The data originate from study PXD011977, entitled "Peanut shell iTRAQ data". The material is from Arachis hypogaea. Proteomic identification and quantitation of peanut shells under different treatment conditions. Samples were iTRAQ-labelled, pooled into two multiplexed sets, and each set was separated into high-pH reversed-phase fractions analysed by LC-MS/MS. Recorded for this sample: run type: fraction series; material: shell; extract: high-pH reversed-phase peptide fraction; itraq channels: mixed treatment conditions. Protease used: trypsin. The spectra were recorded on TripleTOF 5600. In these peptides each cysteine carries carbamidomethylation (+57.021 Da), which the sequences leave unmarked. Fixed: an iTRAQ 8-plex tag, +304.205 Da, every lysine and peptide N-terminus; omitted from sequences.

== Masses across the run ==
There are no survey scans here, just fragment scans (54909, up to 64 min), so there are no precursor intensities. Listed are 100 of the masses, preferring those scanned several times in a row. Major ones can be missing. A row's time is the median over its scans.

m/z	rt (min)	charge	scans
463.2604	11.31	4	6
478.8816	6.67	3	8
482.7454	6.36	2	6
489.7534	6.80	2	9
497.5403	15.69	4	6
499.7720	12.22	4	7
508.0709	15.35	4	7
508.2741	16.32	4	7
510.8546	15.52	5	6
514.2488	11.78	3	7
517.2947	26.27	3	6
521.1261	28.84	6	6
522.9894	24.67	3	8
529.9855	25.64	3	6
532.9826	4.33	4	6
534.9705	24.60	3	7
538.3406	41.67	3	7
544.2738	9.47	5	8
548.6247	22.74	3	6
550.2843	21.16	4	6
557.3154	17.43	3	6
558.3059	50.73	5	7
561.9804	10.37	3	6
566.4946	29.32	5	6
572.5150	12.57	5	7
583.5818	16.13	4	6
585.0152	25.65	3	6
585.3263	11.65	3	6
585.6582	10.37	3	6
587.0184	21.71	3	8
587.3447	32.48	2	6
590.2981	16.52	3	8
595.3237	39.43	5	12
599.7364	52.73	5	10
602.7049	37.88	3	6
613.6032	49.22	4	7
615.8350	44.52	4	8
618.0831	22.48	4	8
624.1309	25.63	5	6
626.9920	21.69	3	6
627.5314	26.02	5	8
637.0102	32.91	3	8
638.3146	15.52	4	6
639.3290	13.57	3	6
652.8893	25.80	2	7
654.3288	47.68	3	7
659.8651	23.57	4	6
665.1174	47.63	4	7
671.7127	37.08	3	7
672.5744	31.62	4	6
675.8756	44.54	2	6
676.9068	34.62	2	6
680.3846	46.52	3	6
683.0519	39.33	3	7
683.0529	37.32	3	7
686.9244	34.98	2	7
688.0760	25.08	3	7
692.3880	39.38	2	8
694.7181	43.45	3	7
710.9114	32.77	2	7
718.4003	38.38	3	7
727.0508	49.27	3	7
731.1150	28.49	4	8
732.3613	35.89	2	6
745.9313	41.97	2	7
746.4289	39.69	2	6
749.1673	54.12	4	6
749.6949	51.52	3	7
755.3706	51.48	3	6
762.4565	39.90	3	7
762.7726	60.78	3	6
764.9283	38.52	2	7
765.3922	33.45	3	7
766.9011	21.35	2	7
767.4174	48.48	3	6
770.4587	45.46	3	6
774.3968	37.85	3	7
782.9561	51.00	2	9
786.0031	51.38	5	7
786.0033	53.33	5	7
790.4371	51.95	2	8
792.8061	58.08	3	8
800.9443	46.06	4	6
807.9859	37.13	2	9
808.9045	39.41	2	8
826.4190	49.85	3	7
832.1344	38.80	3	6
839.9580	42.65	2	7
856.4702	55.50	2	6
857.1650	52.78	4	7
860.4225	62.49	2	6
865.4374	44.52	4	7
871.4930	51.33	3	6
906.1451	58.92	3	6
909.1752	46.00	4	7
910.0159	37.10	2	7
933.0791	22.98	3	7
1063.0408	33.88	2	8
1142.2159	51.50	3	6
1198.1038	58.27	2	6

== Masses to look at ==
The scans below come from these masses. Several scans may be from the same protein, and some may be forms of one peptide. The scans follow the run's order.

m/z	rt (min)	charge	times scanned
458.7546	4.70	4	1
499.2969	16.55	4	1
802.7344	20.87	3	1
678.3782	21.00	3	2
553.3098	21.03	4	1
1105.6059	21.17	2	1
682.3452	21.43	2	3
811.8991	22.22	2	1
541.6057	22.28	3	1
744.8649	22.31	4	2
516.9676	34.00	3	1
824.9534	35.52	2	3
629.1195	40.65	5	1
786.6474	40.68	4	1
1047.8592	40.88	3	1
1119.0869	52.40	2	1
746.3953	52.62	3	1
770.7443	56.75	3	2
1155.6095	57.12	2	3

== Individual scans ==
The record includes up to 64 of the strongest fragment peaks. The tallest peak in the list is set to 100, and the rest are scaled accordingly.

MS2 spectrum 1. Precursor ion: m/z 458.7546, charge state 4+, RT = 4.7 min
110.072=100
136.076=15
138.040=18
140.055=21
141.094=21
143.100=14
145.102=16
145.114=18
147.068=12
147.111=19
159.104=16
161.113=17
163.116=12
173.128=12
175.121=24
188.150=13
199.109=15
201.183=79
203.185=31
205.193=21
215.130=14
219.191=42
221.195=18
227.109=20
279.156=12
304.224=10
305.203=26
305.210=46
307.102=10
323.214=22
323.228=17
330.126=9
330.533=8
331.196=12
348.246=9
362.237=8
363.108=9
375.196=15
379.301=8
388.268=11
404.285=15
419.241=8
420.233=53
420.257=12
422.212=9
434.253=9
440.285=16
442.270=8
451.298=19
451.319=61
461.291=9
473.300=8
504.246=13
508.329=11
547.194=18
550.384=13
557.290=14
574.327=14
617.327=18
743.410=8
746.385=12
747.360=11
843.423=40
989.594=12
Rank 1: DHKPELEAER
Confidence: 0.99
Source protein: protein-serine/threonine phosphatase (Ahy_A09g046720, A0A445BQQ2)
Interpreted peaks:
110.072=100 = imm H
136.076=15 = ?
138.040=18 = ?
140.055=21 = ?
141.094=21 = ?
143.100=14 = ?
145.102=16 = ?
145.114=18 = ?
147.068=12 = ?
147.111=19 = ?
159.104=16 = ?
161.113=17 = ?
163.116=12 = ?
173.128=12 = ?
175.121=24 = y1
188.150=13 = ?
199.109=15 = ?
201.183=79 = ?
203.185=31 = ?
205.193=21 = ?
215.130=14 = ?
219.191=42 = ?
221.195=18 = ?
227.109=20 = ?
279.156=12 = b2++
304.224=10 = ?
305.203=26 = ?
305.210=46 = whole tag
307.102=10 = ?
323.214=22 = ?
323.228=17 = ?
330.126=9 = internal EAE
330.533=8 = b3+++
331.196=12 = ?
348.246=9 = ?
362.237=8 = ?
363.108=9 = ?
375.196=15 = y3
379.301=8 = ?
388.268=11 = ?
404.285=15 = ?
419.241=8 = ?
420.233=53 = b1
420.257=12 = ?
422.212=9 = y7++
434.253=9 = ?
440.285=16 = ?
442.270=8 = ?
451.298=19 = ?
451.319=61 = ?
461.291=9 = ?
473.300=8 = ?
504.246=13 = y4
508.329=11 = ?
547.194=18 = ?
550.384=13 = ?
557.290=14 = b2
574.327=14 = ?
617.327=18 = y5
743.410=8 = ?
746.385=12 = ?
747.360=11 = ?
843.423=40 = y7
989.594=12 = b3

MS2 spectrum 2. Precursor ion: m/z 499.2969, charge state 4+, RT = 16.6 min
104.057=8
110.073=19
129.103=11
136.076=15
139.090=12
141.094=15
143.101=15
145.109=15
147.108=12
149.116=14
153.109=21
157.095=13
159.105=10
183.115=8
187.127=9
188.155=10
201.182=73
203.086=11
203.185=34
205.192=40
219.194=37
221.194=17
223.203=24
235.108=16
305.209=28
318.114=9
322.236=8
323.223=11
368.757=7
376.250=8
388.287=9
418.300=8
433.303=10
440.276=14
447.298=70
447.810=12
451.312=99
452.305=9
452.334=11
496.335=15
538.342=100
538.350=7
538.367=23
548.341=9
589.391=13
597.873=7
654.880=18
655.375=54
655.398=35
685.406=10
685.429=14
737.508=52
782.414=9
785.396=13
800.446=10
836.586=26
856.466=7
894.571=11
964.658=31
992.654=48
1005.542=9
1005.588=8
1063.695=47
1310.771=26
Rank 1: KVGVAMDFSK
Confidence: 0.99
Source protein: UspA domain-containing protein (Ahy_A04g019444, A0A445DFY6)
Interpreted peaks:
104.057=8 = ?
110.073=19 = ?
129.103=11 = ?
136.076=15 = ?
139.090=12 = ?
141.094=15 = ?
143.101=15 = ?
145.109=15 = ?
147.108=12 = ?
149.116=14 = ?
153.109=21 = ?
157.095=13 = ?
159.105=10 = ?
183.115=8 = ?
187.127=9 = ?
188.155=10 = ?
201.182=73 = ?
203.086=11 = ?
203.185=34 = ?
205.192=40 = ?
219.194=37 = ?
221.194=17 = ?
223.203=24 = ?
235.108=16 = ?
305.209=28 = whole tag
318.114=9 = ?
322.236=8 = ?
323.223=11 = ?
368.757=7 = ?
376.250=8 = ?
388.287=9 = ?
418.300=8 = ?
433.303=10 = y1-H2O
440.276=14 = ?
447.298=70 = b3++
447.810=12 = ?
451.312=99 = y1
452.305=9 = ?
452.334=11 = ?
496.335=15 = ?
538.342=100 = ?
538.350=7 = y2
538.367=23 = ?
548.341=9 = ?
589.391=13 = ?
597.873=7 = b6++
654.880=18 = ?
655.375=54 = ?
655.398=35 = b7++
685.406=10 = ?
685.429=14 = y3
737.508=52 = b1
782.414=9 = y4-H2O
785.396=13 = ?
800.446=10 = y4
836.586=26 = b2
856.466=7 = ?
894.571=11 = ?
964.658=31 = ?
992.654=48 = b4
1005.542=9 = ?
1005.588=8 = ?
1063.695=47 = b5
1310.771=26 = ?

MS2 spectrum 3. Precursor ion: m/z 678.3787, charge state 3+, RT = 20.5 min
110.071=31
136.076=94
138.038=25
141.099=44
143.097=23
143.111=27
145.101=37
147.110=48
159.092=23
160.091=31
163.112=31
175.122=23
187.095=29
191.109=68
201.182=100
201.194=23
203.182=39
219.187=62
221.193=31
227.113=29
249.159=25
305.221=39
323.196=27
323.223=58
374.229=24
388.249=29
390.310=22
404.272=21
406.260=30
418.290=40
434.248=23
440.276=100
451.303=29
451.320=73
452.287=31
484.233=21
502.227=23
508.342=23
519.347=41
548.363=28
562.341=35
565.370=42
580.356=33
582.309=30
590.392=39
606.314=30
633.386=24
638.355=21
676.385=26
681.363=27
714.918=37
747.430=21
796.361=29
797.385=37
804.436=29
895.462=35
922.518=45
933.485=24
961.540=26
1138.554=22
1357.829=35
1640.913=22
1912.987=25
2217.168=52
Rank 1: no reliable match

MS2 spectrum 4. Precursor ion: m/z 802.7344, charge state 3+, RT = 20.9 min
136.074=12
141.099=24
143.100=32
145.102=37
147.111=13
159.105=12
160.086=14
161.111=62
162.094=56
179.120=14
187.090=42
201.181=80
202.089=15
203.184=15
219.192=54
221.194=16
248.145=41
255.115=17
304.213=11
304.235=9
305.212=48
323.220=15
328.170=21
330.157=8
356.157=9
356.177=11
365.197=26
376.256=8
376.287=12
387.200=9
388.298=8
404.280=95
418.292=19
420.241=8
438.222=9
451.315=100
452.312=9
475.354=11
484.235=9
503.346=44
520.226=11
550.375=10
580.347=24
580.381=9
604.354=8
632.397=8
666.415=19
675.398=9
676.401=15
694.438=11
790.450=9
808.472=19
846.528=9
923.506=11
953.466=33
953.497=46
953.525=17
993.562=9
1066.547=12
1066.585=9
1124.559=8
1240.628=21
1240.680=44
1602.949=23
Rank 1: VVYGDDITDGGSDDLEK
Confidence: 0.99
Source protein: AAA+ ATPase domain-containing protein (Ahy_A07g036644, A0A445CGP0)
Interpreted peaks:
136.074=12 = imm Y
141.099=24 = ?
143.100=32 = ?
145.102=37 = ?
147.111=13 = ?
159.105=12 = ?
160.086=14 = ?
161.111=62 = ?
162.094=56 = ?
179.120=14 = ?
187.090=42 = ?
201.181=80 = ?
202.089=15 = ?
203.184=15 = ?
219.192=54 = ?
221.194=16 = ?
248.145=41 = ?
255.115=17 = ?
304.213=11 = ?
304.235=9 = ?
305.212=48 = whole tag
323.220=15 = ?
328.170=21 = ?
330.157=8 = ?
356.157=9 = ?
356.177=11 = ?
365.197=26 = ?
376.256=8 = ?
376.287=12 = a1
387.200=9 = ?
388.298=8 = ?
404.280=95 = b1
418.292=19 = ?
420.241=8 = ?
438.222=9 = ?
451.315=100 = y1
452.312=9 = ?
475.354=11 = a2
484.235=9 = ?
503.346=44 = b2
520.226=11 = ?
550.375=10 = ?
580.347=24 = ?
580.381=9 = ?
604.354=8 = ?
632.397=8 = ?
666.415=19 = b3
675.398=9 = ?
676.401=15 = ?
694.438=11 = ?
790.450=9 = y4-H2O
808.472=19 = y4
846.528=9 = ?
923.506=11 = y5
953.466=33 = ?
953.497=46 = b6
953.525=17 = ?
993.562=9 = ?
1066.547=12 = ?
1066.585=9 = b7
1124.559=8 = y8
1240.628=21 = ?
1240.680=44 = ?
1602.949=23 = ?

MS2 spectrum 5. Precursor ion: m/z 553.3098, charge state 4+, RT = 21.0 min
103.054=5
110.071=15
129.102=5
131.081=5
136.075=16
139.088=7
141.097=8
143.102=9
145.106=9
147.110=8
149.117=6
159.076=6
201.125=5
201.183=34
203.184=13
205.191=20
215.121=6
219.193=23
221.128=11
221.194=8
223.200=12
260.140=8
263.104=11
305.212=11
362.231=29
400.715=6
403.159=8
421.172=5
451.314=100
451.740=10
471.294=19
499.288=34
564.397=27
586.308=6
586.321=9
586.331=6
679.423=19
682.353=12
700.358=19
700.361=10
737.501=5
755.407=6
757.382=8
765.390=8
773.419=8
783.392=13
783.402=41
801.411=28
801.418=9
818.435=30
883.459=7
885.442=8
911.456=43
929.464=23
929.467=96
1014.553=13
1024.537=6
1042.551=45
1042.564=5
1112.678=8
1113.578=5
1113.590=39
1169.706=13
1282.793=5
Rank 1: GHSNTQIAIGTFDIK
Confidence: 0.99
Source protein: Alpha-carbonic anhydrase domain-containing protein (Ahy_A02g005624, A0A445E7P8)
Interpreted peaks:
103.054=5 = ?
110.071=15 = imm H
129.102=5 = ?
131.081=5 = internal GT-CO
136.075=16 = ?
139.088=7 = ?
141.097=8 = ?
143.102=9 = ?
145.106=9 = ?
147.110=8 = ?
149.117=6 = ?
159.076=6 = internal GT
201.125=5 = ?
201.183=34 = ?
203.184=13 = ?
205.191=20 = ?
215.121=6 = ?
219.193=23 = ?
221.128=11 = ?
221.194=8 = ?
223.200=12 = ?
260.140=8 = ?
263.104=11 = ?
305.212=11 = whole tag
362.231=29 = b1
400.715=6 = ?
403.159=8 = ?
421.172=5 = internal GTFD
451.314=100 = y1
451.740=10 = ?
471.294=19 = a2
499.288=34 = b2
564.397=27 = y2
586.308=6 = ?
586.321=9 = b3
586.331=6 = ?
679.423=19 = y3
682.353=12 = b4-H2O
700.358=19 = ?
700.361=10 = b4
737.501=5 = ?
755.407=6 = ?
757.382=8 = ?
765.390=8 = ?
773.419=8 = a5
783.392=13 = ?
783.402=41 = b5-H2O
801.411=28 = ?
801.418=9 = b5
818.435=30 = ?
883.459=7 = ?
885.442=8 = ?
911.456=43 = b6-H2O
929.464=23 = ?
929.467=96 = b6
1014.553=13 = a7
1024.537=6 = b7-H2O
1042.551=45 = b7
1042.564=5 = ?
1112.678=8 = ?
1113.578=5 = ?
1113.590=39 = b8
1169.706=13 = ?
1282.793=5 = ?

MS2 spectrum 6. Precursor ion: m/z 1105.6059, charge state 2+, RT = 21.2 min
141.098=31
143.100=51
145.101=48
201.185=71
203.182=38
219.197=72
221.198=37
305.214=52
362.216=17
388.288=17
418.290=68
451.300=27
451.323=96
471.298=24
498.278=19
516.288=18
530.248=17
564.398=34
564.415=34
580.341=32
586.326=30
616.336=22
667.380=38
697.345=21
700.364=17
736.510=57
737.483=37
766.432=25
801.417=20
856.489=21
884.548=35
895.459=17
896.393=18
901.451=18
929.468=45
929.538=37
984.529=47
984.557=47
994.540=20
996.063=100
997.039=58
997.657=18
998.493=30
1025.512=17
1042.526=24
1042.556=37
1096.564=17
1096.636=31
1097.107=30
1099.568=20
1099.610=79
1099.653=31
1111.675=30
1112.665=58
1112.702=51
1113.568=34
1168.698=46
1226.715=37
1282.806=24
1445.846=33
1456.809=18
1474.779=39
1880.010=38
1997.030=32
The same neutral mass as scan 5, in a different charge state and at about the same time. The peaks in common include that scan's b3, b4, b5, b6, b7, y1 and y2.
Rank 1: GHSNTQIAIGTFDIK
Confidence: 0.99
Source protein: Alpha-carbonic anhydrase domain-containing protein (Ahy_A02g005624, A0A445E7P8)
Interpreted peaks:
141.098=31 = ?
143.100=51 = ?
145.101=48 = ?
201.185=71 = ?
203.182=38 = ?
219.197=72 = ?
221.198=37 = ?
305.214=52 = whole tag
362.216=17 = ?
388.288=17 = ?
418.290=68 = ?
451.300=27 = ?
451.323=96 = y1
471.298=24 = a2
498.278=19 = ?
516.288=18 = ?
530.248=17 = ?
564.398=34 = y2
564.415=34 = ?
580.341=32 = ?
586.326=30 = b3
616.336=22 = ?
667.380=38 = ?
697.345=21 = ?
700.364=17 = b4
736.510=57 = ?
737.483=37 = ?
766.432=25 = ?
801.417=20 = b5
856.489=21 = y13++
884.548=35 = ?
895.459=17 = ?
896.393=18 = ?
901.451=18 = ?
929.468=45 = b6
929.538=37 = ?
984.529=47 = ?
984.557=47 = y6
994.540=20 = ?
996.063=100 = ?
997.039=58 = ?
997.657=18 = ?
998.493=30 = ?
1025.512=17 = b7-NH3
1042.526=24 = ?
1042.556=37 = b7
1096.564=17 = b8-NH3
1096.636=31 = p-H2O++
1097.107=30 = p-NH3++
1099.568=20 = ?
1099.610=79 = ?
1099.653=31 = ?
1111.675=30 = ?
1112.665=58 = ?
1112.702=51 = ?
1113.568=34 = ?
1168.698=46 = y8
1226.715=37 = ?
1282.806=24 = ?
1445.846=33 = ?
1456.809=18 = ?
1474.779=39 = ?
1880.010=38 = ?
1997.030=32 = ?

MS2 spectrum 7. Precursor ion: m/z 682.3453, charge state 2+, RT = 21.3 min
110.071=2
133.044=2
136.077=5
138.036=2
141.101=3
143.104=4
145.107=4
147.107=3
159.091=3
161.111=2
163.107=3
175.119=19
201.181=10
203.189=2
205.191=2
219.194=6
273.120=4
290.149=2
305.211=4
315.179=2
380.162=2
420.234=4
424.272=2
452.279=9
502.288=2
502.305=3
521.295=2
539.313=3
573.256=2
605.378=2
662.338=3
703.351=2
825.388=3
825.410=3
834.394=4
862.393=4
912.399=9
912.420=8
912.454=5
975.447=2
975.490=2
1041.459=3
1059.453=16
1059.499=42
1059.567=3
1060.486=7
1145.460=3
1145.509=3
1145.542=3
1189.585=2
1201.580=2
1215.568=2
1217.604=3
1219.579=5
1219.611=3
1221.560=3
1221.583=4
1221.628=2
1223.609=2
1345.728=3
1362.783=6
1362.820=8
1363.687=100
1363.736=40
Rank 1: FSYCLVDR
Confidence: 0.99
Source protein: Peptidase A1 domain-containing protein (Ahy_A07g031413, A0A445C3U8)
Interpreted peaks:
110.071=2 = ?
133.044=2 = imm C(cam)
136.077=5 = imm Y
138.036=2 = ?
141.101=3 = ?
143.104=4 = ?
145.107=4 = ?
147.107=3 = ?
159.091=3 = ?
161.111=2 = ?
163.107=3 = ?
175.119=19 = y1
201.181=10 = ?
203.189=2 = ?
205.191=2 = ?
219.194=6 = ?
273.120=4 = y2-NH3
290.149=2 = y2
305.211=4 = whole tag
315.179=2 = ?
380.162=2 = ?
420.234=4 = ?
424.272=2 = ?
452.279=9 = b1
502.288=2 = ?
502.305=3 = y4
521.295=2 = b2-H2O
539.313=3 = b2
573.256=2 = ?
605.378=2 = ?
662.338=3 = y5
703.351=2 = ?
825.388=3 = y6
825.410=3 = ?
834.394=4 = ?
862.393=4 = b4
912.399=9 = ?
912.420=8 = y7
912.454=5 = ?
975.447=2 = ?
975.490=2 = b5
1041.459=3 = ?
1059.453=16 = ?
1059.499=42 = ?
1059.567=3 = ?
1060.486=7 = ?
1145.460=3 = ?
1145.509=3 = ?
1145.542=3 = ?
1189.585=2 = b7
1201.580=2 = ?
1215.568=2 = ?
1217.604=3 = ?
1219.579=5 = ?
1219.611=3 = ?
1221.560=3 = ?
1221.583=4 = ?
1221.628=2 = ?
1223.609=2 = ?
1345.728=3 = ?
1362.783=6 = ?
1362.820=8 = ?
1363.687=100 = p
1363.736=40 = ?

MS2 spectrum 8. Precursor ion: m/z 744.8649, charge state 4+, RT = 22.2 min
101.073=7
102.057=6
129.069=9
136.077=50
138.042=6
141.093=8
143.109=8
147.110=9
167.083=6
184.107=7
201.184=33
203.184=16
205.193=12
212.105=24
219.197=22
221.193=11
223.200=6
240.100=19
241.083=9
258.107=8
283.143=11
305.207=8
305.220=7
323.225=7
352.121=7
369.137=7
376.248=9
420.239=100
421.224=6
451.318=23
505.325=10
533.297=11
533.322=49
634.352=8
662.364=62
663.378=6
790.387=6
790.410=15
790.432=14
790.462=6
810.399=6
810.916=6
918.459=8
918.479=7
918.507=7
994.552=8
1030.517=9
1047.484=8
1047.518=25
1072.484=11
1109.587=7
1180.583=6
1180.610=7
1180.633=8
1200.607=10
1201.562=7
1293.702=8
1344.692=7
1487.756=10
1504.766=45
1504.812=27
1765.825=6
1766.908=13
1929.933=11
Rank 1: DLEQQEYFDPNLADEEREK
Confidence: 0.99
Source protein: STI1 domain-containing protein (Ahy_A05g025844, A0A445D9P5)
Interpreted peaks:
101.073=7 = ?
102.057=6 = ?
129.069=9 = ?
136.077=50 = imm Y
138.042=6 = ?
141.093=8 = ?
143.109=8 = ?
147.110=9 = ?
167.083=6 = ?
184.107=7 = ?
201.184=33 = ?
203.184=16 = ?
205.193=12 = ?
212.105=24 = ?
219.197=22 = ?
221.193=11 = ?
223.200=6 = ?
240.100=19 = internal EQ-H2O
241.083=9 = ?
258.107=8 = internal EQ
283.143=11 = ?
305.207=8 = ?
305.220=7 = ?
323.225=7 = ?
352.121=7 = ?
369.137=7 = ?
376.248=9 = ?
420.239=100 = b1
421.224=6 = ?
451.318=23 = y1
505.325=10 = a2
533.297=11 = ?
533.322=49 = b2
634.352=8 = ?
662.364=62 = b3
663.378=6 = ?
790.387=6 = ?
790.410=15 = ?
790.432=14 = b4
790.462=6 = ?
810.399=6 = y11++
810.916=6 = ?
918.459=8 = ?
918.479=7 = b5
918.507=7 = ?
994.552=8 = y5
1030.517=9 = b6-NH3
1047.484=8 = ?
1047.518=25 = b6
1072.484=11 = ?
1109.587=7 = y6
1180.583=6 = ?
1180.610=7 = y7
1180.633=8 = ?
1200.607=10 = ?
1201.562=7 = ?
1293.702=8 = y8
1344.692=7 = ?
1487.756=10 = y10-NH3
1504.766=45 = ?
1504.812=27 = y10
1765.825=6 = ?
1766.908=13 = y12
1929.933=11 = y13

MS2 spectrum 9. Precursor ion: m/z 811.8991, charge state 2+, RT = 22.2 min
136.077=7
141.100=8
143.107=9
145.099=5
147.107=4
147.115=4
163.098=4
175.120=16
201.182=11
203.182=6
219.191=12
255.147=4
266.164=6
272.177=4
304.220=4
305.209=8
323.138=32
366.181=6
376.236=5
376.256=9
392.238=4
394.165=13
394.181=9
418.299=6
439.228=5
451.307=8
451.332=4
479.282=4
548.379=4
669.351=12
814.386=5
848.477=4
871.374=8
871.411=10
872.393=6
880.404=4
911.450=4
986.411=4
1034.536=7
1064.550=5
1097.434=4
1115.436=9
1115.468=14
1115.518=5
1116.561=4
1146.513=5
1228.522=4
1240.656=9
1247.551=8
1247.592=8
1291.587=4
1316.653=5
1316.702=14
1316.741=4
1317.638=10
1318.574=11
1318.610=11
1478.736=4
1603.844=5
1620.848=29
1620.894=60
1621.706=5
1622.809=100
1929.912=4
Rank 1: ATSFSYCLVDR
Confidence: 0.60
Source protein: a variant or close relative of Peptidase A1 domain-containing protein (Ahy_A07g031413, A0A445C3U8), if the peptide is right
Interpreted peaks:
136.077=7 = imm Y
141.100=8 = ?
143.107=9 = ?
145.099=5 = ?
147.107=4 = ?
147.115=4 = ?
163.098=4 = ?
175.120=16 = y1
201.182=11 = ?
203.182=6 = ?
219.191=12 = ?
255.147=4 = ?
266.164=6 = ?
272.177=4 = ?
304.220=4 = ?
305.209=8 = ?
323.138=32 = ?
366.181=6 = ?
376.236=5 = ?
376.256=9 = b1
392.238=4 = ?
394.165=13 = ?
394.181=9 = ?
418.299=6 = ?
439.228=5 = ?
451.307=8 = ?
451.332=4 = ?
479.282=4 = ?
548.379=4 = ?
669.351=12 = ?
814.386=5 = ?
848.477=4 = ?
871.374=8 = ?
871.411=10 = ?
872.393=6 = ?
880.404=4 = ?
911.450=4 = ?
986.411=4 = ?
1034.536=7 = ?
1064.550=5 = ?
1097.434=4 = ?
1115.436=9 = ?
1115.468=14 = ?
1115.518=5 = ?
1116.561=4 = ?
1146.513=5 = y9
1228.522=4 = ?
1240.656=9 = ?
1247.551=8 = ?
1247.592=8 = y10
1291.587=4 = ?
1316.653=5 = ?
1316.702=14 = ?
1316.741=4 = ?
1317.638=10 = ?
1318.574=11 = ?
1318.610=11 = ?
1478.736=4 = ?
1603.844=5 = ?
1620.848=29 = ?
1620.894=60 = ?
1621.706=5 = ?
1622.809=100 = p
1929.912=4 = ?

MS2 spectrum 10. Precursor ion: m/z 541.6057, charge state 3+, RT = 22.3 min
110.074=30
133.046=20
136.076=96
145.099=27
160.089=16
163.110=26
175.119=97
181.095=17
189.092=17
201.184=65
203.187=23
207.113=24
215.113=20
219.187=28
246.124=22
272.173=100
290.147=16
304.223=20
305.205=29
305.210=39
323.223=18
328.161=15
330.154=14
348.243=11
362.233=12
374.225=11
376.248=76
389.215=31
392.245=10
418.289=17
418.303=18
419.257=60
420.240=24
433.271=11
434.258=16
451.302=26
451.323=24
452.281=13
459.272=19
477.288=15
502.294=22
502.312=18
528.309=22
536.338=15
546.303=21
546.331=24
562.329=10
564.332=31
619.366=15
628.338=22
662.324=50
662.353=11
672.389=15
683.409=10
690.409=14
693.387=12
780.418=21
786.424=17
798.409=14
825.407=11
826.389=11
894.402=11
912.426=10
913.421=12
Compared with scan 7, the neutral mass is about 259.12 Da heavier. Recurring here: scan 7's y1, y2, y4, y5, y6 and y7.
Rank 1: ATSFSYCLVDR
Confidence: 0.99
Source protein: a variant or close relative of Peptidase A1 domain-containing protein (Ahy_A07g031413, A0A445C3U8)
Interpreted peaks:
110.074=30 = ?
133.046=20 = ?
136.076=96 = imm Y
145.099=27 = ?
160.089=16 = ?
163.110=26 = ?
175.119=97 = y1
181.095=17 = ?
189.092=17 = ?
201.184=65 = ?
203.187=23 = ?
207.113=24 = ?
215.113=20 = ?
219.187=28 = ?
246.124=22 = ?
272.173=100 = ?
290.147=16 = y2
304.223=20 = ?
305.205=29 = ?
305.210=39 = ?
323.223=18 = ?
328.161=15 = ?
330.154=14 = ?
348.243=11 = ?
362.233=12 = ?
374.225=11 = ?
376.248=76 = b1
389.215=31 = y3
392.245=10 = ?
418.289=17 = ?
418.303=18 = ?
419.257=60 = ?
420.240=24 = ?
433.271=11 = ?
434.258=16 = ?
451.302=26 = ?
451.323=24 = ?
452.281=13 = ?
459.272=19 = ?
477.288=15 = b2
502.294=22 = y4
502.312=18 = ?
528.309=22 = ?
536.338=15 = a3
546.303=21 = ?
546.331=24 = ?
562.329=10 = ?
564.332=31 = b3
619.366=15 = ?
628.338=22 = ?
662.324=50 = y5
662.353=11 = ?
672.389=15 = ?
683.409=10 = ?
690.409=14 = ?
693.387=12 = b4-H2O
780.418=21 = b5-H2O
786.424=17 = ?
798.409=14 = ?
825.407=11 = y6
826.389=11 = ?
894.402=11 = y7-H2O
912.426=10 = y7
913.421=12 = ?

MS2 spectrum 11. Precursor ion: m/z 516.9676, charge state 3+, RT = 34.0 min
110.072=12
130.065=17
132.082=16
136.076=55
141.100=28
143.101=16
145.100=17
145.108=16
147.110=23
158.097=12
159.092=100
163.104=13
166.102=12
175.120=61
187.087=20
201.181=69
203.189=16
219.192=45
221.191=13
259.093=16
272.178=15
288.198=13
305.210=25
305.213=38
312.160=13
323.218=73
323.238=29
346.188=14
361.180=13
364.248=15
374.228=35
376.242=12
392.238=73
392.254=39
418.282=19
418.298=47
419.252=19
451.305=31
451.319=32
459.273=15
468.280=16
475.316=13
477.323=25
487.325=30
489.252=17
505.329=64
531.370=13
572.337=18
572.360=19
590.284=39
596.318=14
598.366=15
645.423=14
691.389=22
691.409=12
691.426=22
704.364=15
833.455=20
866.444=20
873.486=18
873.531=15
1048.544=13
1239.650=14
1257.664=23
Rank 1: ILNAGGFIQVGR
Confidence: 0.90
Source protein: protein-serine/threonine phosphatase (Ahy_A09g046720, A0A445BQQ2)
Interpreted peaks:
110.072=12 = ?
130.065=17 = ?
132.082=16 = ?
136.076=55 = ?
141.100=28 = ?
143.101=16 = ?
145.100=17 = ?
145.108=16 = ?
147.110=23 = ?
158.097=12 = ?
159.092=100 = ?
163.104=13 = ?
166.102=12 = ?
175.120=61 = y1
187.087=20 = ?
201.181=69 = ?
203.189=16 = ?
219.192=45 = ?
221.191=13 = ?
259.093=16 = ?
272.178=15 = ?
288.198=13 = ?
305.210=25 = ?
305.213=38 = whole tag
312.160=13 = ?
323.218=73 = ?
323.238=29 = ?
346.188=14 = ?
361.180=13 = ?
364.248=15 = ?
374.228=35 = ?
376.242=12 = ?
392.238=73 = ?
392.254=39 = ?
418.282=19 = ?
418.298=47 = b1
419.252=19 = ?
451.305=31 = ?
451.319=32 = ?
459.273=15 = y4
468.280=16 = ?
475.316=13 = ?
477.323=25 = ?
487.325=30 = ?
489.252=17 = ?
505.329=64 = ?
531.370=13 = ?
572.337=18 = ?
572.360=19 = y5
590.284=39 = ?
596.318=14 = ?
598.366=15 = ?
645.423=14 = b3
691.389=22 = ?
691.409=12 = ?
691.426=22 = ?
704.364=15 = ?
833.455=20 = y8
866.444=20 = ?
873.486=18 = ?
873.531=15 = ?
1048.544=13 = ?
1239.650=14 = ?
1257.664=23 = ?

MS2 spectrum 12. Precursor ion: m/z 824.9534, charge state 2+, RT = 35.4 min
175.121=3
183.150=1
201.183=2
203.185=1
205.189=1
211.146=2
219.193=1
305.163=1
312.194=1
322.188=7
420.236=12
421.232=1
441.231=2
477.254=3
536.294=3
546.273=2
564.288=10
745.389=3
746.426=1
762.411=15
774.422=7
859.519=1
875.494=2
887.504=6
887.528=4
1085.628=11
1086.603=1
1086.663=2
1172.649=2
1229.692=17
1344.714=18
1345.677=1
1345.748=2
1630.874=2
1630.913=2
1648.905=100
Rank 1: DGSPLIPLTEFR
Confidence: 0.99
Source protein: UspA domain-containing protein (Ahy_A04g019444, A0A445DFY6)
Interpreted peaks:
175.121=3 = y1
183.150=1 = ?
201.183=2 = ?
203.185=1 = ?
205.189=1 = ?
211.146=2 = ?
219.193=1 = ?
305.163=1 = y2-NH3
312.194=1 = ?
322.188=7 = y2
420.236=12 = b1
421.232=1 = ?
441.231=2 = internal PLTE
477.254=3 = b2
536.294=3 = a3
546.273=2 = b3-H2O
564.288=10 = b3
745.389=3 = y6-NH3
746.426=1 = a5
762.411=15 = y6
774.422=7 = b5
859.519=1 = ?
875.494=2 = y7
887.504=6 = b6
887.528=4 = ?
1085.628=11 = y9
1086.603=1 = ?
1086.663=2 = ?
1172.649=2 = y10
1229.692=17 = y11
1344.714=18 = ?
1345.677=1 = ?
1345.748=2 = ?
1630.874=2 = ?
1630.913=2 = ?
1648.905=100 = p

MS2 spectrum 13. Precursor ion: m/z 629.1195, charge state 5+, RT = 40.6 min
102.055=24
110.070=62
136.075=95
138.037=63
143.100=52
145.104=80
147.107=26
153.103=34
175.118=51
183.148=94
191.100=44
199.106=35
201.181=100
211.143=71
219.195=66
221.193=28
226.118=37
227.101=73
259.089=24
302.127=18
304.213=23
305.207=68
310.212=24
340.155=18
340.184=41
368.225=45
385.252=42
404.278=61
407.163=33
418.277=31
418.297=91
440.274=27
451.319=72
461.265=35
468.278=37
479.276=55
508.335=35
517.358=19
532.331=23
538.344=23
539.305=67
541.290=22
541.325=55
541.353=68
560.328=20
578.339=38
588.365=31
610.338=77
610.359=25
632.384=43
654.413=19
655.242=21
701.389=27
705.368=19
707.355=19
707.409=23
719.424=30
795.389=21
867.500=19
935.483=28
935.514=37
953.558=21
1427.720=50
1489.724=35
Rank 1: SSVEPMGEESDHVQITALSDALGVPIR
Confidence: 0.90
Source protein: Ubiquitin thioesterase (Ahy_A10g050997, A0A445BB38)
Interpreted peaks:
102.055=24 = imm E
110.070=62 = imm H
136.075=95 = ?
138.037=63 = ?
143.100=52 = ?
145.104=80 = ?
147.107=26 = ?
153.103=34 = ?
175.118=51 = y1
183.148=94 = ?
191.100=44 = ?
199.106=35 = ?
201.181=100 = ?
211.143=71 = ?
219.195=66 = ?
221.193=28 = ?
226.118=37 = ?
227.101=73 = ?
259.089=24 = ?
302.127=18 = ?
304.213=23 = ?
305.207=68 = ?
310.212=24 = ?
340.155=18 = ?
340.184=41 = ?
368.225=45 = y3-NH3
385.252=42 = y3
404.278=61 = ?
407.163=33 = ?
418.277=31 = ?
418.297=91 = ?
440.274=27 = ?
451.319=72 = ?
461.265=35 = b2-H2O
468.278=37 = ?
479.276=55 = b2
508.335=35 = ?
517.358=19 = ?
532.331=23 = ?
538.344=23 = ?
539.305=67 = ?
541.290=22 = ?
541.325=55 = ?
541.353=68 = y5
560.328=20 = b3-H2O
578.339=38 = b3
588.365=31 = ?
610.338=77 = ?
610.359=25 = ?
632.384=43 = ?
654.413=19 = ?
655.242=21 = ?
701.389=27 = ?
705.368=19 = ?
707.355=19 = ?
707.409=23 = ?
719.424=30 = ?
795.389=21 = ?
867.500=19 = ?
935.483=28 = b6
935.514=37 = ?
953.558=21 = ?
1427.720=50 = b25++
1489.724=35 = ?

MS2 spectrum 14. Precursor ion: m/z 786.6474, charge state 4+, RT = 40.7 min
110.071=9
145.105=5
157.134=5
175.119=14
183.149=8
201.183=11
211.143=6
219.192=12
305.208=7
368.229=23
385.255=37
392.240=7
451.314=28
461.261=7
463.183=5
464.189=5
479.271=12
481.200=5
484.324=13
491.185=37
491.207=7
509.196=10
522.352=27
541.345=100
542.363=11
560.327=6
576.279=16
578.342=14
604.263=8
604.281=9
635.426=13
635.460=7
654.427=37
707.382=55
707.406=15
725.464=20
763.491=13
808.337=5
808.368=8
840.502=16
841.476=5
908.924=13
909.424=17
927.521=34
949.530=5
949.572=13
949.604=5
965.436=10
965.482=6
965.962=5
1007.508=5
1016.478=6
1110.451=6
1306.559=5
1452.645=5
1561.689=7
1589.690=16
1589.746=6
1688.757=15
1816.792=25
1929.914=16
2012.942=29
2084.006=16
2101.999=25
Rank 1: SSVEPMGEESDHVQITALSDALGVPIR with an M+2 precursor
Confidence: 0.90
Lower-ranked matches: SSVEPMGEESDHVQ[Deamidated]ITALSDALGVPIR with an M+1 precursor - 0.05
The 1 Da shift has two readings: isotope or deamidation.
Source protein: Ubiquitin thioesterase (Ahy_A10g050997, A0A445BB38)
Interpreted peaks, assuming the first:
110.071=9 = imm H
145.105=5 = ?
157.134=5 = ?
175.119=14 = y1
183.149=8 = internal PI-CO
201.183=11 = ?
211.143=6 = internal PI
219.192=12 = ?
305.208=7 = ?
368.229=23 = y3-NH3
385.255=37 = y3
392.240=7 = b1
451.314=28 = ?
461.261=7 = b2-H2O
463.183=5 = ?
464.189=5 = ?
479.271=12 = b2
481.200=5 = ?
484.324=13 = y4
491.185=37 = ?
491.207=7 = ?
509.196=10 = ?
522.352=27 = ?
541.345=100 = y5
542.363=11 = ?
560.327=6 = b3-H2O
576.279=16 = ?
578.342=14 = b3
604.263=8 = ?
604.281=9 = ?
635.426=13 = ?
635.460=7 = ?
654.427=37 = y6
707.382=55 = b4
707.406=15 = ?
725.464=20 = y7
763.491=13 = ?
808.337=5 = ?
808.368=8 = ?
840.502=16 = y8
841.476=5 = ?
908.924=13 = b14++
909.424=17 = b14++ 13C
927.521=34 = y9
949.530=5 = ?
949.572=13 = ?
949.604=5 = ?
965.436=10 = ?
965.482=6 = ?
965.962=5 = ?
1007.508=5 = ?
1016.478=6 = ?
1110.451=6 = ?
1306.559=5 = ?
1452.645=5 = b11
1561.689=7 = ?
1589.690=16 = b12
1589.746=6 = ?
1688.757=15 = b13
1816.792=25 = ?
1929.914=16 = b15
2012.942=29 = b16-H2O
2084.006=16 = b17-H2O
2101.999=25 = b17

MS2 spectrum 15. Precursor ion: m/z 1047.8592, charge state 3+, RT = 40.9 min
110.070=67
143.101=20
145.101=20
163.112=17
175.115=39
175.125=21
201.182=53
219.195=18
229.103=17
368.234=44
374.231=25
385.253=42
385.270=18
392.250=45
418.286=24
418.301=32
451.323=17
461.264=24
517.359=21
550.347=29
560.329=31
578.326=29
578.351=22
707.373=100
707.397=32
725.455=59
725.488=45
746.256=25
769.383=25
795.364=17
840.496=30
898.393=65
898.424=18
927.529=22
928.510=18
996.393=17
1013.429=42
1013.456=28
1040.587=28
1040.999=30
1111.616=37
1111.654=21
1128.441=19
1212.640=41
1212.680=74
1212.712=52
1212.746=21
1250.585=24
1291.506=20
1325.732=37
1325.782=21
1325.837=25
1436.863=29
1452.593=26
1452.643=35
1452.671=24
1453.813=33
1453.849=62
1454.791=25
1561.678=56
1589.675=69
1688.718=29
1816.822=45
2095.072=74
Rank 1: SSVEPMGEESDHVQITALSDALGVPIR
Confidence: 0.99
Source protein: Ubiquitin thioesterase (Ahy_A10g050997, A0A445BB38)
Interpreted peaks:
110.070=67 = imm H
143.101=20 = ?
145.101=20 = ?
163.112=17 = ?
175.115=39 = ?
175.125=21 = ?
201.182=53 = ?
219.195=18 = ?
229.103=17 = ?
368.234=44 = y3-NH3
374.231=25 = ?
385.253=42 = y3
385.270=18 = ?
392.250=45 = b1
418.286=24 = ?
418.301=32 = ?
451.323=17 = ?
461.264=24 = b2-H2O
517.359=21 = ?
550.347=29 = a3
560.329=31 = b3-H2O
578.326=29 = ?
578.351=22 = b3
707.373=100 = ?
707.397=32 = b4
725.455=59 = y7
725.488=45 = ?
746.256=25 = ?
769.383=25 = ?
795.364=17 = b12++
840.496=30 = y8
898.393=65 = ?
898.424=18 = ?
927.529=22 = y9
928.510=18 = ?
996.393=17 = ?
1013.429=42 = ?
1013.456=28 = ?
1040.587=28 = ?
1040.999=30 = ?
1111.616=37 = ?
1111.654=21 = y11
1128.441=19 = ?
1212.640=41 = ?
1212.680=74 = y12
1212.712=52 = ?
1212.746=21 = ?
1250.585=24 = b9
1291.506=20 = ?
1325.732=37 = ?
1325.782=21 = y13
1325.837=25 = ?
1436.863=29 = ?
1452.593=26 = ?
1452.643=35 = b11
1452.671=24 = ?
1453.813=33 = ?
1453.849=62 = y14
1454.791=25 = ?
1561.678=56 = ?
1589.675=69 = b12
1688.718=29 = ?
1816.822=45 = b14
2095.072=74 = ?

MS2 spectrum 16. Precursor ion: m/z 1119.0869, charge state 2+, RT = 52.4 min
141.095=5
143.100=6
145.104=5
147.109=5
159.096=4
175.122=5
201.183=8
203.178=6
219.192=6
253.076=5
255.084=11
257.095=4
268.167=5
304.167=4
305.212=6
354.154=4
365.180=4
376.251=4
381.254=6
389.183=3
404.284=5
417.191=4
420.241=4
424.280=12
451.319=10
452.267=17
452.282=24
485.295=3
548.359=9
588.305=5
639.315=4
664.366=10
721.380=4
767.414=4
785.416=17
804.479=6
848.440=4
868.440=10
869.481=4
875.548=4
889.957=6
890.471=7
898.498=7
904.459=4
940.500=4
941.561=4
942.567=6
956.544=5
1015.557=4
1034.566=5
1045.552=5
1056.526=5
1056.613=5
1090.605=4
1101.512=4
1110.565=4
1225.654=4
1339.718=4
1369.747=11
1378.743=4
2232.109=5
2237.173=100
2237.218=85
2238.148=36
Rank 1: FPDGFPNIFIPNAQSIR
Confidence: 0.90
Source protein: ribose-phosphate diphosphokinase (Ahy_B05g078456, A0A444Z755)
Interpreted peaks:
141.095=5 = ?
143.100=6 = ?
145.104=5 = ?
147.109=5 = ?
159.096=4 = ?
175.122=5 = y1
201.183=8 = ?
203.178=6 = ?
219.192=6 = ?
253.076=5 = ?
255.084=11 = ?
257.095=4 = ?
268.167=5 = ?
304.167=4 = ?
305.212=6 = whole tag
354.154=4 = ?
365.180=4 = ?
376.251=4 = ?
381.254=6 = ?
389.183=3 = ?
404.284=5 = ?
417.191=4 = ?
420.241=4 = ?
424.280=12 = a1
451.319=10 = ?
452.267=17 = ?
452.282=24 = b1
485.295=3 = ?
548.359=9 = ?
588.305=5 = ?
639.315=4 = ?
664.366=10 = b3
721.380=4 = b4
767.414=4 = y7-H2O
785.416=17 = y7
804.479=6 = ?
848.440=4 = ?
868.440=10 = b5
869.481=4 = ?
875.548=4 = ?
889.957=6 = ?
890.471=7 = ?
898.498=7 = y8
904.459=4 = ?
940.500=4 = ?
941.561=4 = ?
942.567=6 = ?
956.544=5 = ?
1015.557=4 = ?
1034.566=5 = ?
1045.552=5 = ?
1056.526=5 = ?
1056.613=5 = ?
1090.605=4 = ?
1101.512=4 = ?
1110.565=4 = ?
1225.654=4 = ?
1339.718=4 = b9
1369.747=11 = y12
1378.743=4 = ?
2232.109=5 = ?
2237.173=100 = ?
2237.218=85 = ?
2238.148=36 = ?

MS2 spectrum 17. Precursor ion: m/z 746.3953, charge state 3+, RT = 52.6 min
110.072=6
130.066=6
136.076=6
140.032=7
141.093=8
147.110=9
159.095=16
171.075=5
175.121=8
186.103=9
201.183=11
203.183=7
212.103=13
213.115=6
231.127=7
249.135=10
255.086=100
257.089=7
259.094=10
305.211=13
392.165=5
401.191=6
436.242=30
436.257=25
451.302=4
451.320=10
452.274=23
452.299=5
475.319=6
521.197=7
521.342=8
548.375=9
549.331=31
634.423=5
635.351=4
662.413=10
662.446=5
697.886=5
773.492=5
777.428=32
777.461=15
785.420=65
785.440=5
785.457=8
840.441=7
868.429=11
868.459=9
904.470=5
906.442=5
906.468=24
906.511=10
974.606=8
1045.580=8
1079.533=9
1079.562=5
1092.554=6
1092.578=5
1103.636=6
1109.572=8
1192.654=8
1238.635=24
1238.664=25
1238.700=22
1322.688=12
Same neutral mass as scan 16, in a different charge state and at about the same time. Recurring here: scan 16's b1, b5, y1 and y7.
Rank 1: FPDGFPNIFIPNAQSIR
Confidence: 0.90
Source protein: ribose-phosphate diphosphokinase (Ahy_B05g078456, A0A444Z755)
Interpreted peaks:
110.072=6 = ?
130.066=6 = ?
136.076=6 = ?
140.032=7 = ?
141.093=8 = ?
147.110=9 = ?
159.095=16 = ?
171.075=5 = ?
175.121=8 = y1
186.103=9 = ?
201.183=11 = ?
203.183=7 = ?
212.103=13 = ?
213.115=6 = ?
231.127=7 = ?
249.135=10 = ?
255.086=100 = ?
257.089=7 = ?
259.094=10 = ?
305.211=13 = whole tag
392.165=5 = ?
401.191=6 = ?
436.242=30 = ?
436.257=25 = ?
451.302=4 = ?
451.320=10 = ?
452.274=23 = b1
452.299=5 = ?
475.319=6 = ?
521.197=7 = ?
521.342=8 = a2
548.375=9 = ?
549.331=31 = b2
634.423=5 = ?
635.351=4 = ?
662.413=10 = ?
662.446=5 = ?
697.886=5 = ?
773.492=5 = ?
777.428=32 = ?
777.461=15 = ?
785.420=65 = y7
785.440=5 = ?
785.457=8 = ?
840.441=7 = ?
868.429=11 = ?
868.459=9 = b5
904.470=5 = ?
906.442=5 = ?
906.468=24 = ?
906.511=10 = ?
974.606=8 = ?
1045.580=8 = y9
1079.533=9 = b7
1079.562=5 = ?
1092.554=6 = ?
1092.578=5 = ?
1103.636=6 = ?
1109.572=8 = ?
1192.654=8 = b8
1238.635=24 = ?
1238.664=25 = ?
1238.700=22 = ?
1322.688=12 = b9-NH3

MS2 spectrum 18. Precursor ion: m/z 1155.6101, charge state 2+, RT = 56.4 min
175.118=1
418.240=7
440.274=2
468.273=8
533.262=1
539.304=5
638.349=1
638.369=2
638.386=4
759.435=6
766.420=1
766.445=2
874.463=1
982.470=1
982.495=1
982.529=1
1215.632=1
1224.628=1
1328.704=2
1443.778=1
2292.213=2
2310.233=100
Rank 1: YAVQTDIEVLDLLDTAAR
Confidence: 0.99
Source protein: UspA domain-containing protein (Ahy_A04g019444, A0A445DFY6)
Interpreted peaks:
175.118=1 = y1
418.240=7 = y4
440.274=2 = a1
468.273=8 = b1
533.262=1 = y5
539.304=5 = b2
638.349=1 = ?
638.369=2 = ?
638.386=4 = b3
759.435=6 = y7
766.420=1 = ?
766.445=2 = b4
874.463=1 = y8
982.470=1 = ?
982.495=1 = ?
982.529=1 = b6
1215.632=1 = ?
1224.628=1 = b8
1328.704=2 = ?
1443.778=1 = y13
2292.213=2 = ?
2310.233=100 = p

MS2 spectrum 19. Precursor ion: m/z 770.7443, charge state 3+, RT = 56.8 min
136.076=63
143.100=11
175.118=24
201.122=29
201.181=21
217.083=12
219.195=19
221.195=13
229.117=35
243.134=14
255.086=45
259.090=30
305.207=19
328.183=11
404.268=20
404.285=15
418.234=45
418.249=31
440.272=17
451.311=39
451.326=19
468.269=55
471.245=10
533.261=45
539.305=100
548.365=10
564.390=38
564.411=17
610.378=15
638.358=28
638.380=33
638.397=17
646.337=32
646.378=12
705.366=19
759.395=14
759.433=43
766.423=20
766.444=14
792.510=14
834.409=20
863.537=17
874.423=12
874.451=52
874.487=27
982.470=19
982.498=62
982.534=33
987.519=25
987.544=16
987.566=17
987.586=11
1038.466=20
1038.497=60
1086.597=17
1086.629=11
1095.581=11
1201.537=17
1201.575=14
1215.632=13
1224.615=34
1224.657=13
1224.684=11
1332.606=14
Same neutral mass as scan 18, in a different charge state and at about the same time. Shared peaks include that scan's b2, b3, b4, y1, y4, y5, y7 and y8.
Rank 1: YAVQTDIEVLDLLDTAAR
Confidence: 0.99
Source protein: UspA domain-containing protein (Ahy_A04g019444, A0A445DFY6)
Interpreted peaks:
136.076=63 = imm Y
143.100=11 = ?
175.118=24 = y1
201.122=29 = ?
201.181=21 = ?
217.083=12 = ?
219.195=19 = ?
221.195=13 = ?
229.117=35 = ?
243.134=14 = ?
255.086=45 = ?
259.090=30 = ?
305.207=19 = whole tag
328.183=11 = internal VLD
404.268=20 = ?
404.285=15 = ?
418.234=45 = y4
418.249=31 = ?
440.272=17 = a1
451.311=39 = ?
451.326=19 = ?
468.269=55 = b1
471.245=10 = ?
533.261=45 = y5
539.305=100 = b2
548.365=10 = ?
564.390=38 = ?
564.411=17 = ?
610.378=15 = a3
638.358=28 = ?
638.380=33 = b3
638.397=17 = ?
646.337=32 = y6
646.378=12 = ?
705.366=19 = ?
759.395=14 = ?
759.433=43 = y7
766.423=20 = ?
766.444=14 = b4
792.510=14 = ?
834.409=20 = ?
863.537=17 = ?
874.423=12 = ?
874.451=52 = y8
874.487=27 = ?
982.470=19 = ?
982.498=62 = b6
982.534=33 = ?
987.519=25 = ?
987.544=16 = y9
987.566=17 = ?
987.586=11 = ?
1038.466=20 = ?
1038.497=60 = ?
1086.597=17 = ?
1086.629=11 = y10
1095.581=11 = b7
1201.537=17 = ?
1201.575=14 = ?
1215.632=13 = y11
1224.615=34 = ?
1224.657=13 = b8
1224.684=11 = ?
1332.606=14 = ?
Looks chimeric with: VGEDEFGYMLADILK, 3+, precursor 770.07. Ions: y1 451.311, b4 705.366, y4 792.510, b5 834.409, y5 863.537, b7 1038.497

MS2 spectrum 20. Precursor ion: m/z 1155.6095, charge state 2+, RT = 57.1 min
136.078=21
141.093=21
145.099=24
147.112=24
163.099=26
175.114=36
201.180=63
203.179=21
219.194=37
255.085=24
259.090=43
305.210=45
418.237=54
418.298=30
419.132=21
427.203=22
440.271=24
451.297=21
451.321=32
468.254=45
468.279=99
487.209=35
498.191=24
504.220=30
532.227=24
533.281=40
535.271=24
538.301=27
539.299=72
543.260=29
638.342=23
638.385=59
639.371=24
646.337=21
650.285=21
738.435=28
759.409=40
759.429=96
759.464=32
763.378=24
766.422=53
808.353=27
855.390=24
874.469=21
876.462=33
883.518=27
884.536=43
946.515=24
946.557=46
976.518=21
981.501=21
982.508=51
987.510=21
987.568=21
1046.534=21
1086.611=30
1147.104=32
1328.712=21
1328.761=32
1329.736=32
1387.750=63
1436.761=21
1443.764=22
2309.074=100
The same precursor as scan 18. Recurring here: scan 18's b1, b3, b6, y4, y7, y8 and y13.
Rank 1: YAVQTDIEVLDLLDTAAR
Confidence: 0.90
Source protein: UspA domain-containing protein (Ahy_A04g019444, A0A445DFY6)
Interpreted peaks:
136.078=21 = imm Y
141.093=21 = ?
145.099=24 = ?
147.112=24 = ?
163.099=26 = ?
175.114=36 = ?
201.180=63 = ?
203.179=21 = ?
219.194=37 = ?
255.085=24 = ?
259.090=43 = ?
305.210=45 = whole tag
418.237=54 = y4
418.298=30 = ?
419.132=21 = ?
427.203=22 = ?
440.271=24 = ?
451.297=21 = ?
451.321=32 = ?
468.254=45 = ?
468.279=99 = b1
487.209=35 = ?
498.191=24 = ?
504.220=30 = ?
532.227=24 = ?
533.281=40 = ?
535.271=24 = ?
538.301=27 = ?
539.299=72 = ?
543.260=29 = ?
638.342=23 = ?
638.385=59 = b3
639.371=24 = ?
646.337=21 = ?
650.285=21 = ?
738.435=28 = ?
759.409=40 = ?
759.429=96 = y7
759.464=32 = ?
763.378=24 = ?
766.422=53 = ?
808.353=27 = ?
855.390=24 = ?
874.469=21 = y8
876.462=33 = ?
883.518=27 = ?
884.536=43 = ?
946.515=24 = ?
946.557=46 = ?
976.518=21 = ?
981.501=21 = ?
982.508=51 = b6
987.510=21 = ?
987.568=21 = ?
1046.534=21 = ?
1086.611=30 = y10
1147.104=32 = p-NH3++
1328.712=21 = ?
1328.761=32 = y12
1329.736=32 = ?
1387.750=63 = ?
1436.761=21 = ?
1443.764=22 = y13
2309.074=100 = ?

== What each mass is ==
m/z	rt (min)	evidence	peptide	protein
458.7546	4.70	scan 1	DHKPELEAER	protein-serine/threonine phosphatase (A0A445BQQ2)
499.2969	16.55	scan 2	KVGVAMDFSK	UspA domain-containing protein (A0A445DFY6)
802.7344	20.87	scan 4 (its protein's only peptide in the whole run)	VVYGDDITDGGSDDLEK	AAA+ ATPase domain-containing protein (A0A445CGP0) (rests on one peptide)
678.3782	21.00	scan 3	unknown	-
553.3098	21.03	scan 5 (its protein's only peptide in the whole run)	GHSNTQIAIGTFDIK	Alpha-carbonic anhydrase domain-containing protein (A0A445E7P8) (rests on one peptide)
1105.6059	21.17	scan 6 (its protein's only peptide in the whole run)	GHSNTQIAIGTFDIK	Alpha-carbonic anhydrase domain-containing protein (A0A445E7P8) (rests on one peptide)
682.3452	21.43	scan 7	FSYCLVDR	Peptidase A1 domain-containing protein (A0A445C3U8)
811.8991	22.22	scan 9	ATSFSYCLVDR (uncertain)	a variant or close relative of Peptidase A1 domain-containing protein (A0A445C3U8), if the peptide is right
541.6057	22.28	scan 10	ATSFSYCLVDR	a variant or close relative of Peptidase A1 domain-containing protein (A0A445C3U8)
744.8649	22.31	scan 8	DLEQQEYFDPNLADEEREK	STI1 domain-containing protein (A0A445D9P5)
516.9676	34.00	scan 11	ILNAGGFIQVGR	protein-serine/threonine phosphatase (A0A445BQQ2)
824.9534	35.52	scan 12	DGSPLIPLTEFR	UspA domain-containing protein (A0A445DFY6)
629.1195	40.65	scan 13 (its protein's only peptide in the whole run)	SSVEPMGEESDHVQITALSDALGVPIR	Ubiquitin thioesterase (A0A445BB38) (rests on one peptide)
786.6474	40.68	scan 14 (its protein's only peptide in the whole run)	SSVEPMGEESDHVQITALSDALGVPIR with an M+2 precursor	Ubiquitin thioesterase (A0A445BB38) (rests on one peptide)
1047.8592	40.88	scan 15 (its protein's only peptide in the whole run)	SSVEPMGEESDHVQITALSDALGVPIR	Ubiquitin thioesterase (A0A445BB38) (rests on one peptide)
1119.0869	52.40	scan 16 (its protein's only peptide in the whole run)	FPDGFPNIFIPNAQSIR	ribose-phosphate diphosphokinase (A0A444Z755) (rests on one peptide)
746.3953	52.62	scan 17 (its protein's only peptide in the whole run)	FPDGFPNIFIPNAQSIR	ribose-phosphate diphosphokinase (A0A444Z755) (rests on one peptide)
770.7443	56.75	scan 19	YAVQTDIEVLDLLDTAAR	UspA domain-containing protein (A0A445DFY6)
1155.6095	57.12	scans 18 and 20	YAVQTDIEVLDLLDTAAR	UspA domain-containing protein (A0A445DFY6)

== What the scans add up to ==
- Scans 1 and 11: 2 peptides of protein-serine/threonine phosphatase (Ahy_A09g046720, A0A445BQQ2). These scans cover residues 221-230 and 233-244 of its 385 residues.
- Scans 2, 12, 18, 19 and 20: 3 peptides of UspA domain-containing protein (Ahy_A04g019444, A0A445DFY6). These scans cover residues 6-15, 56-67 and 75-92 of its 163 residues.
- Scans 7 and 10: 2 peptides of Peptidase A1 domain-containing protein (Ahy_A07g031413, A0A445C3U8) or of its close relatives. Scan 9 may belong here too.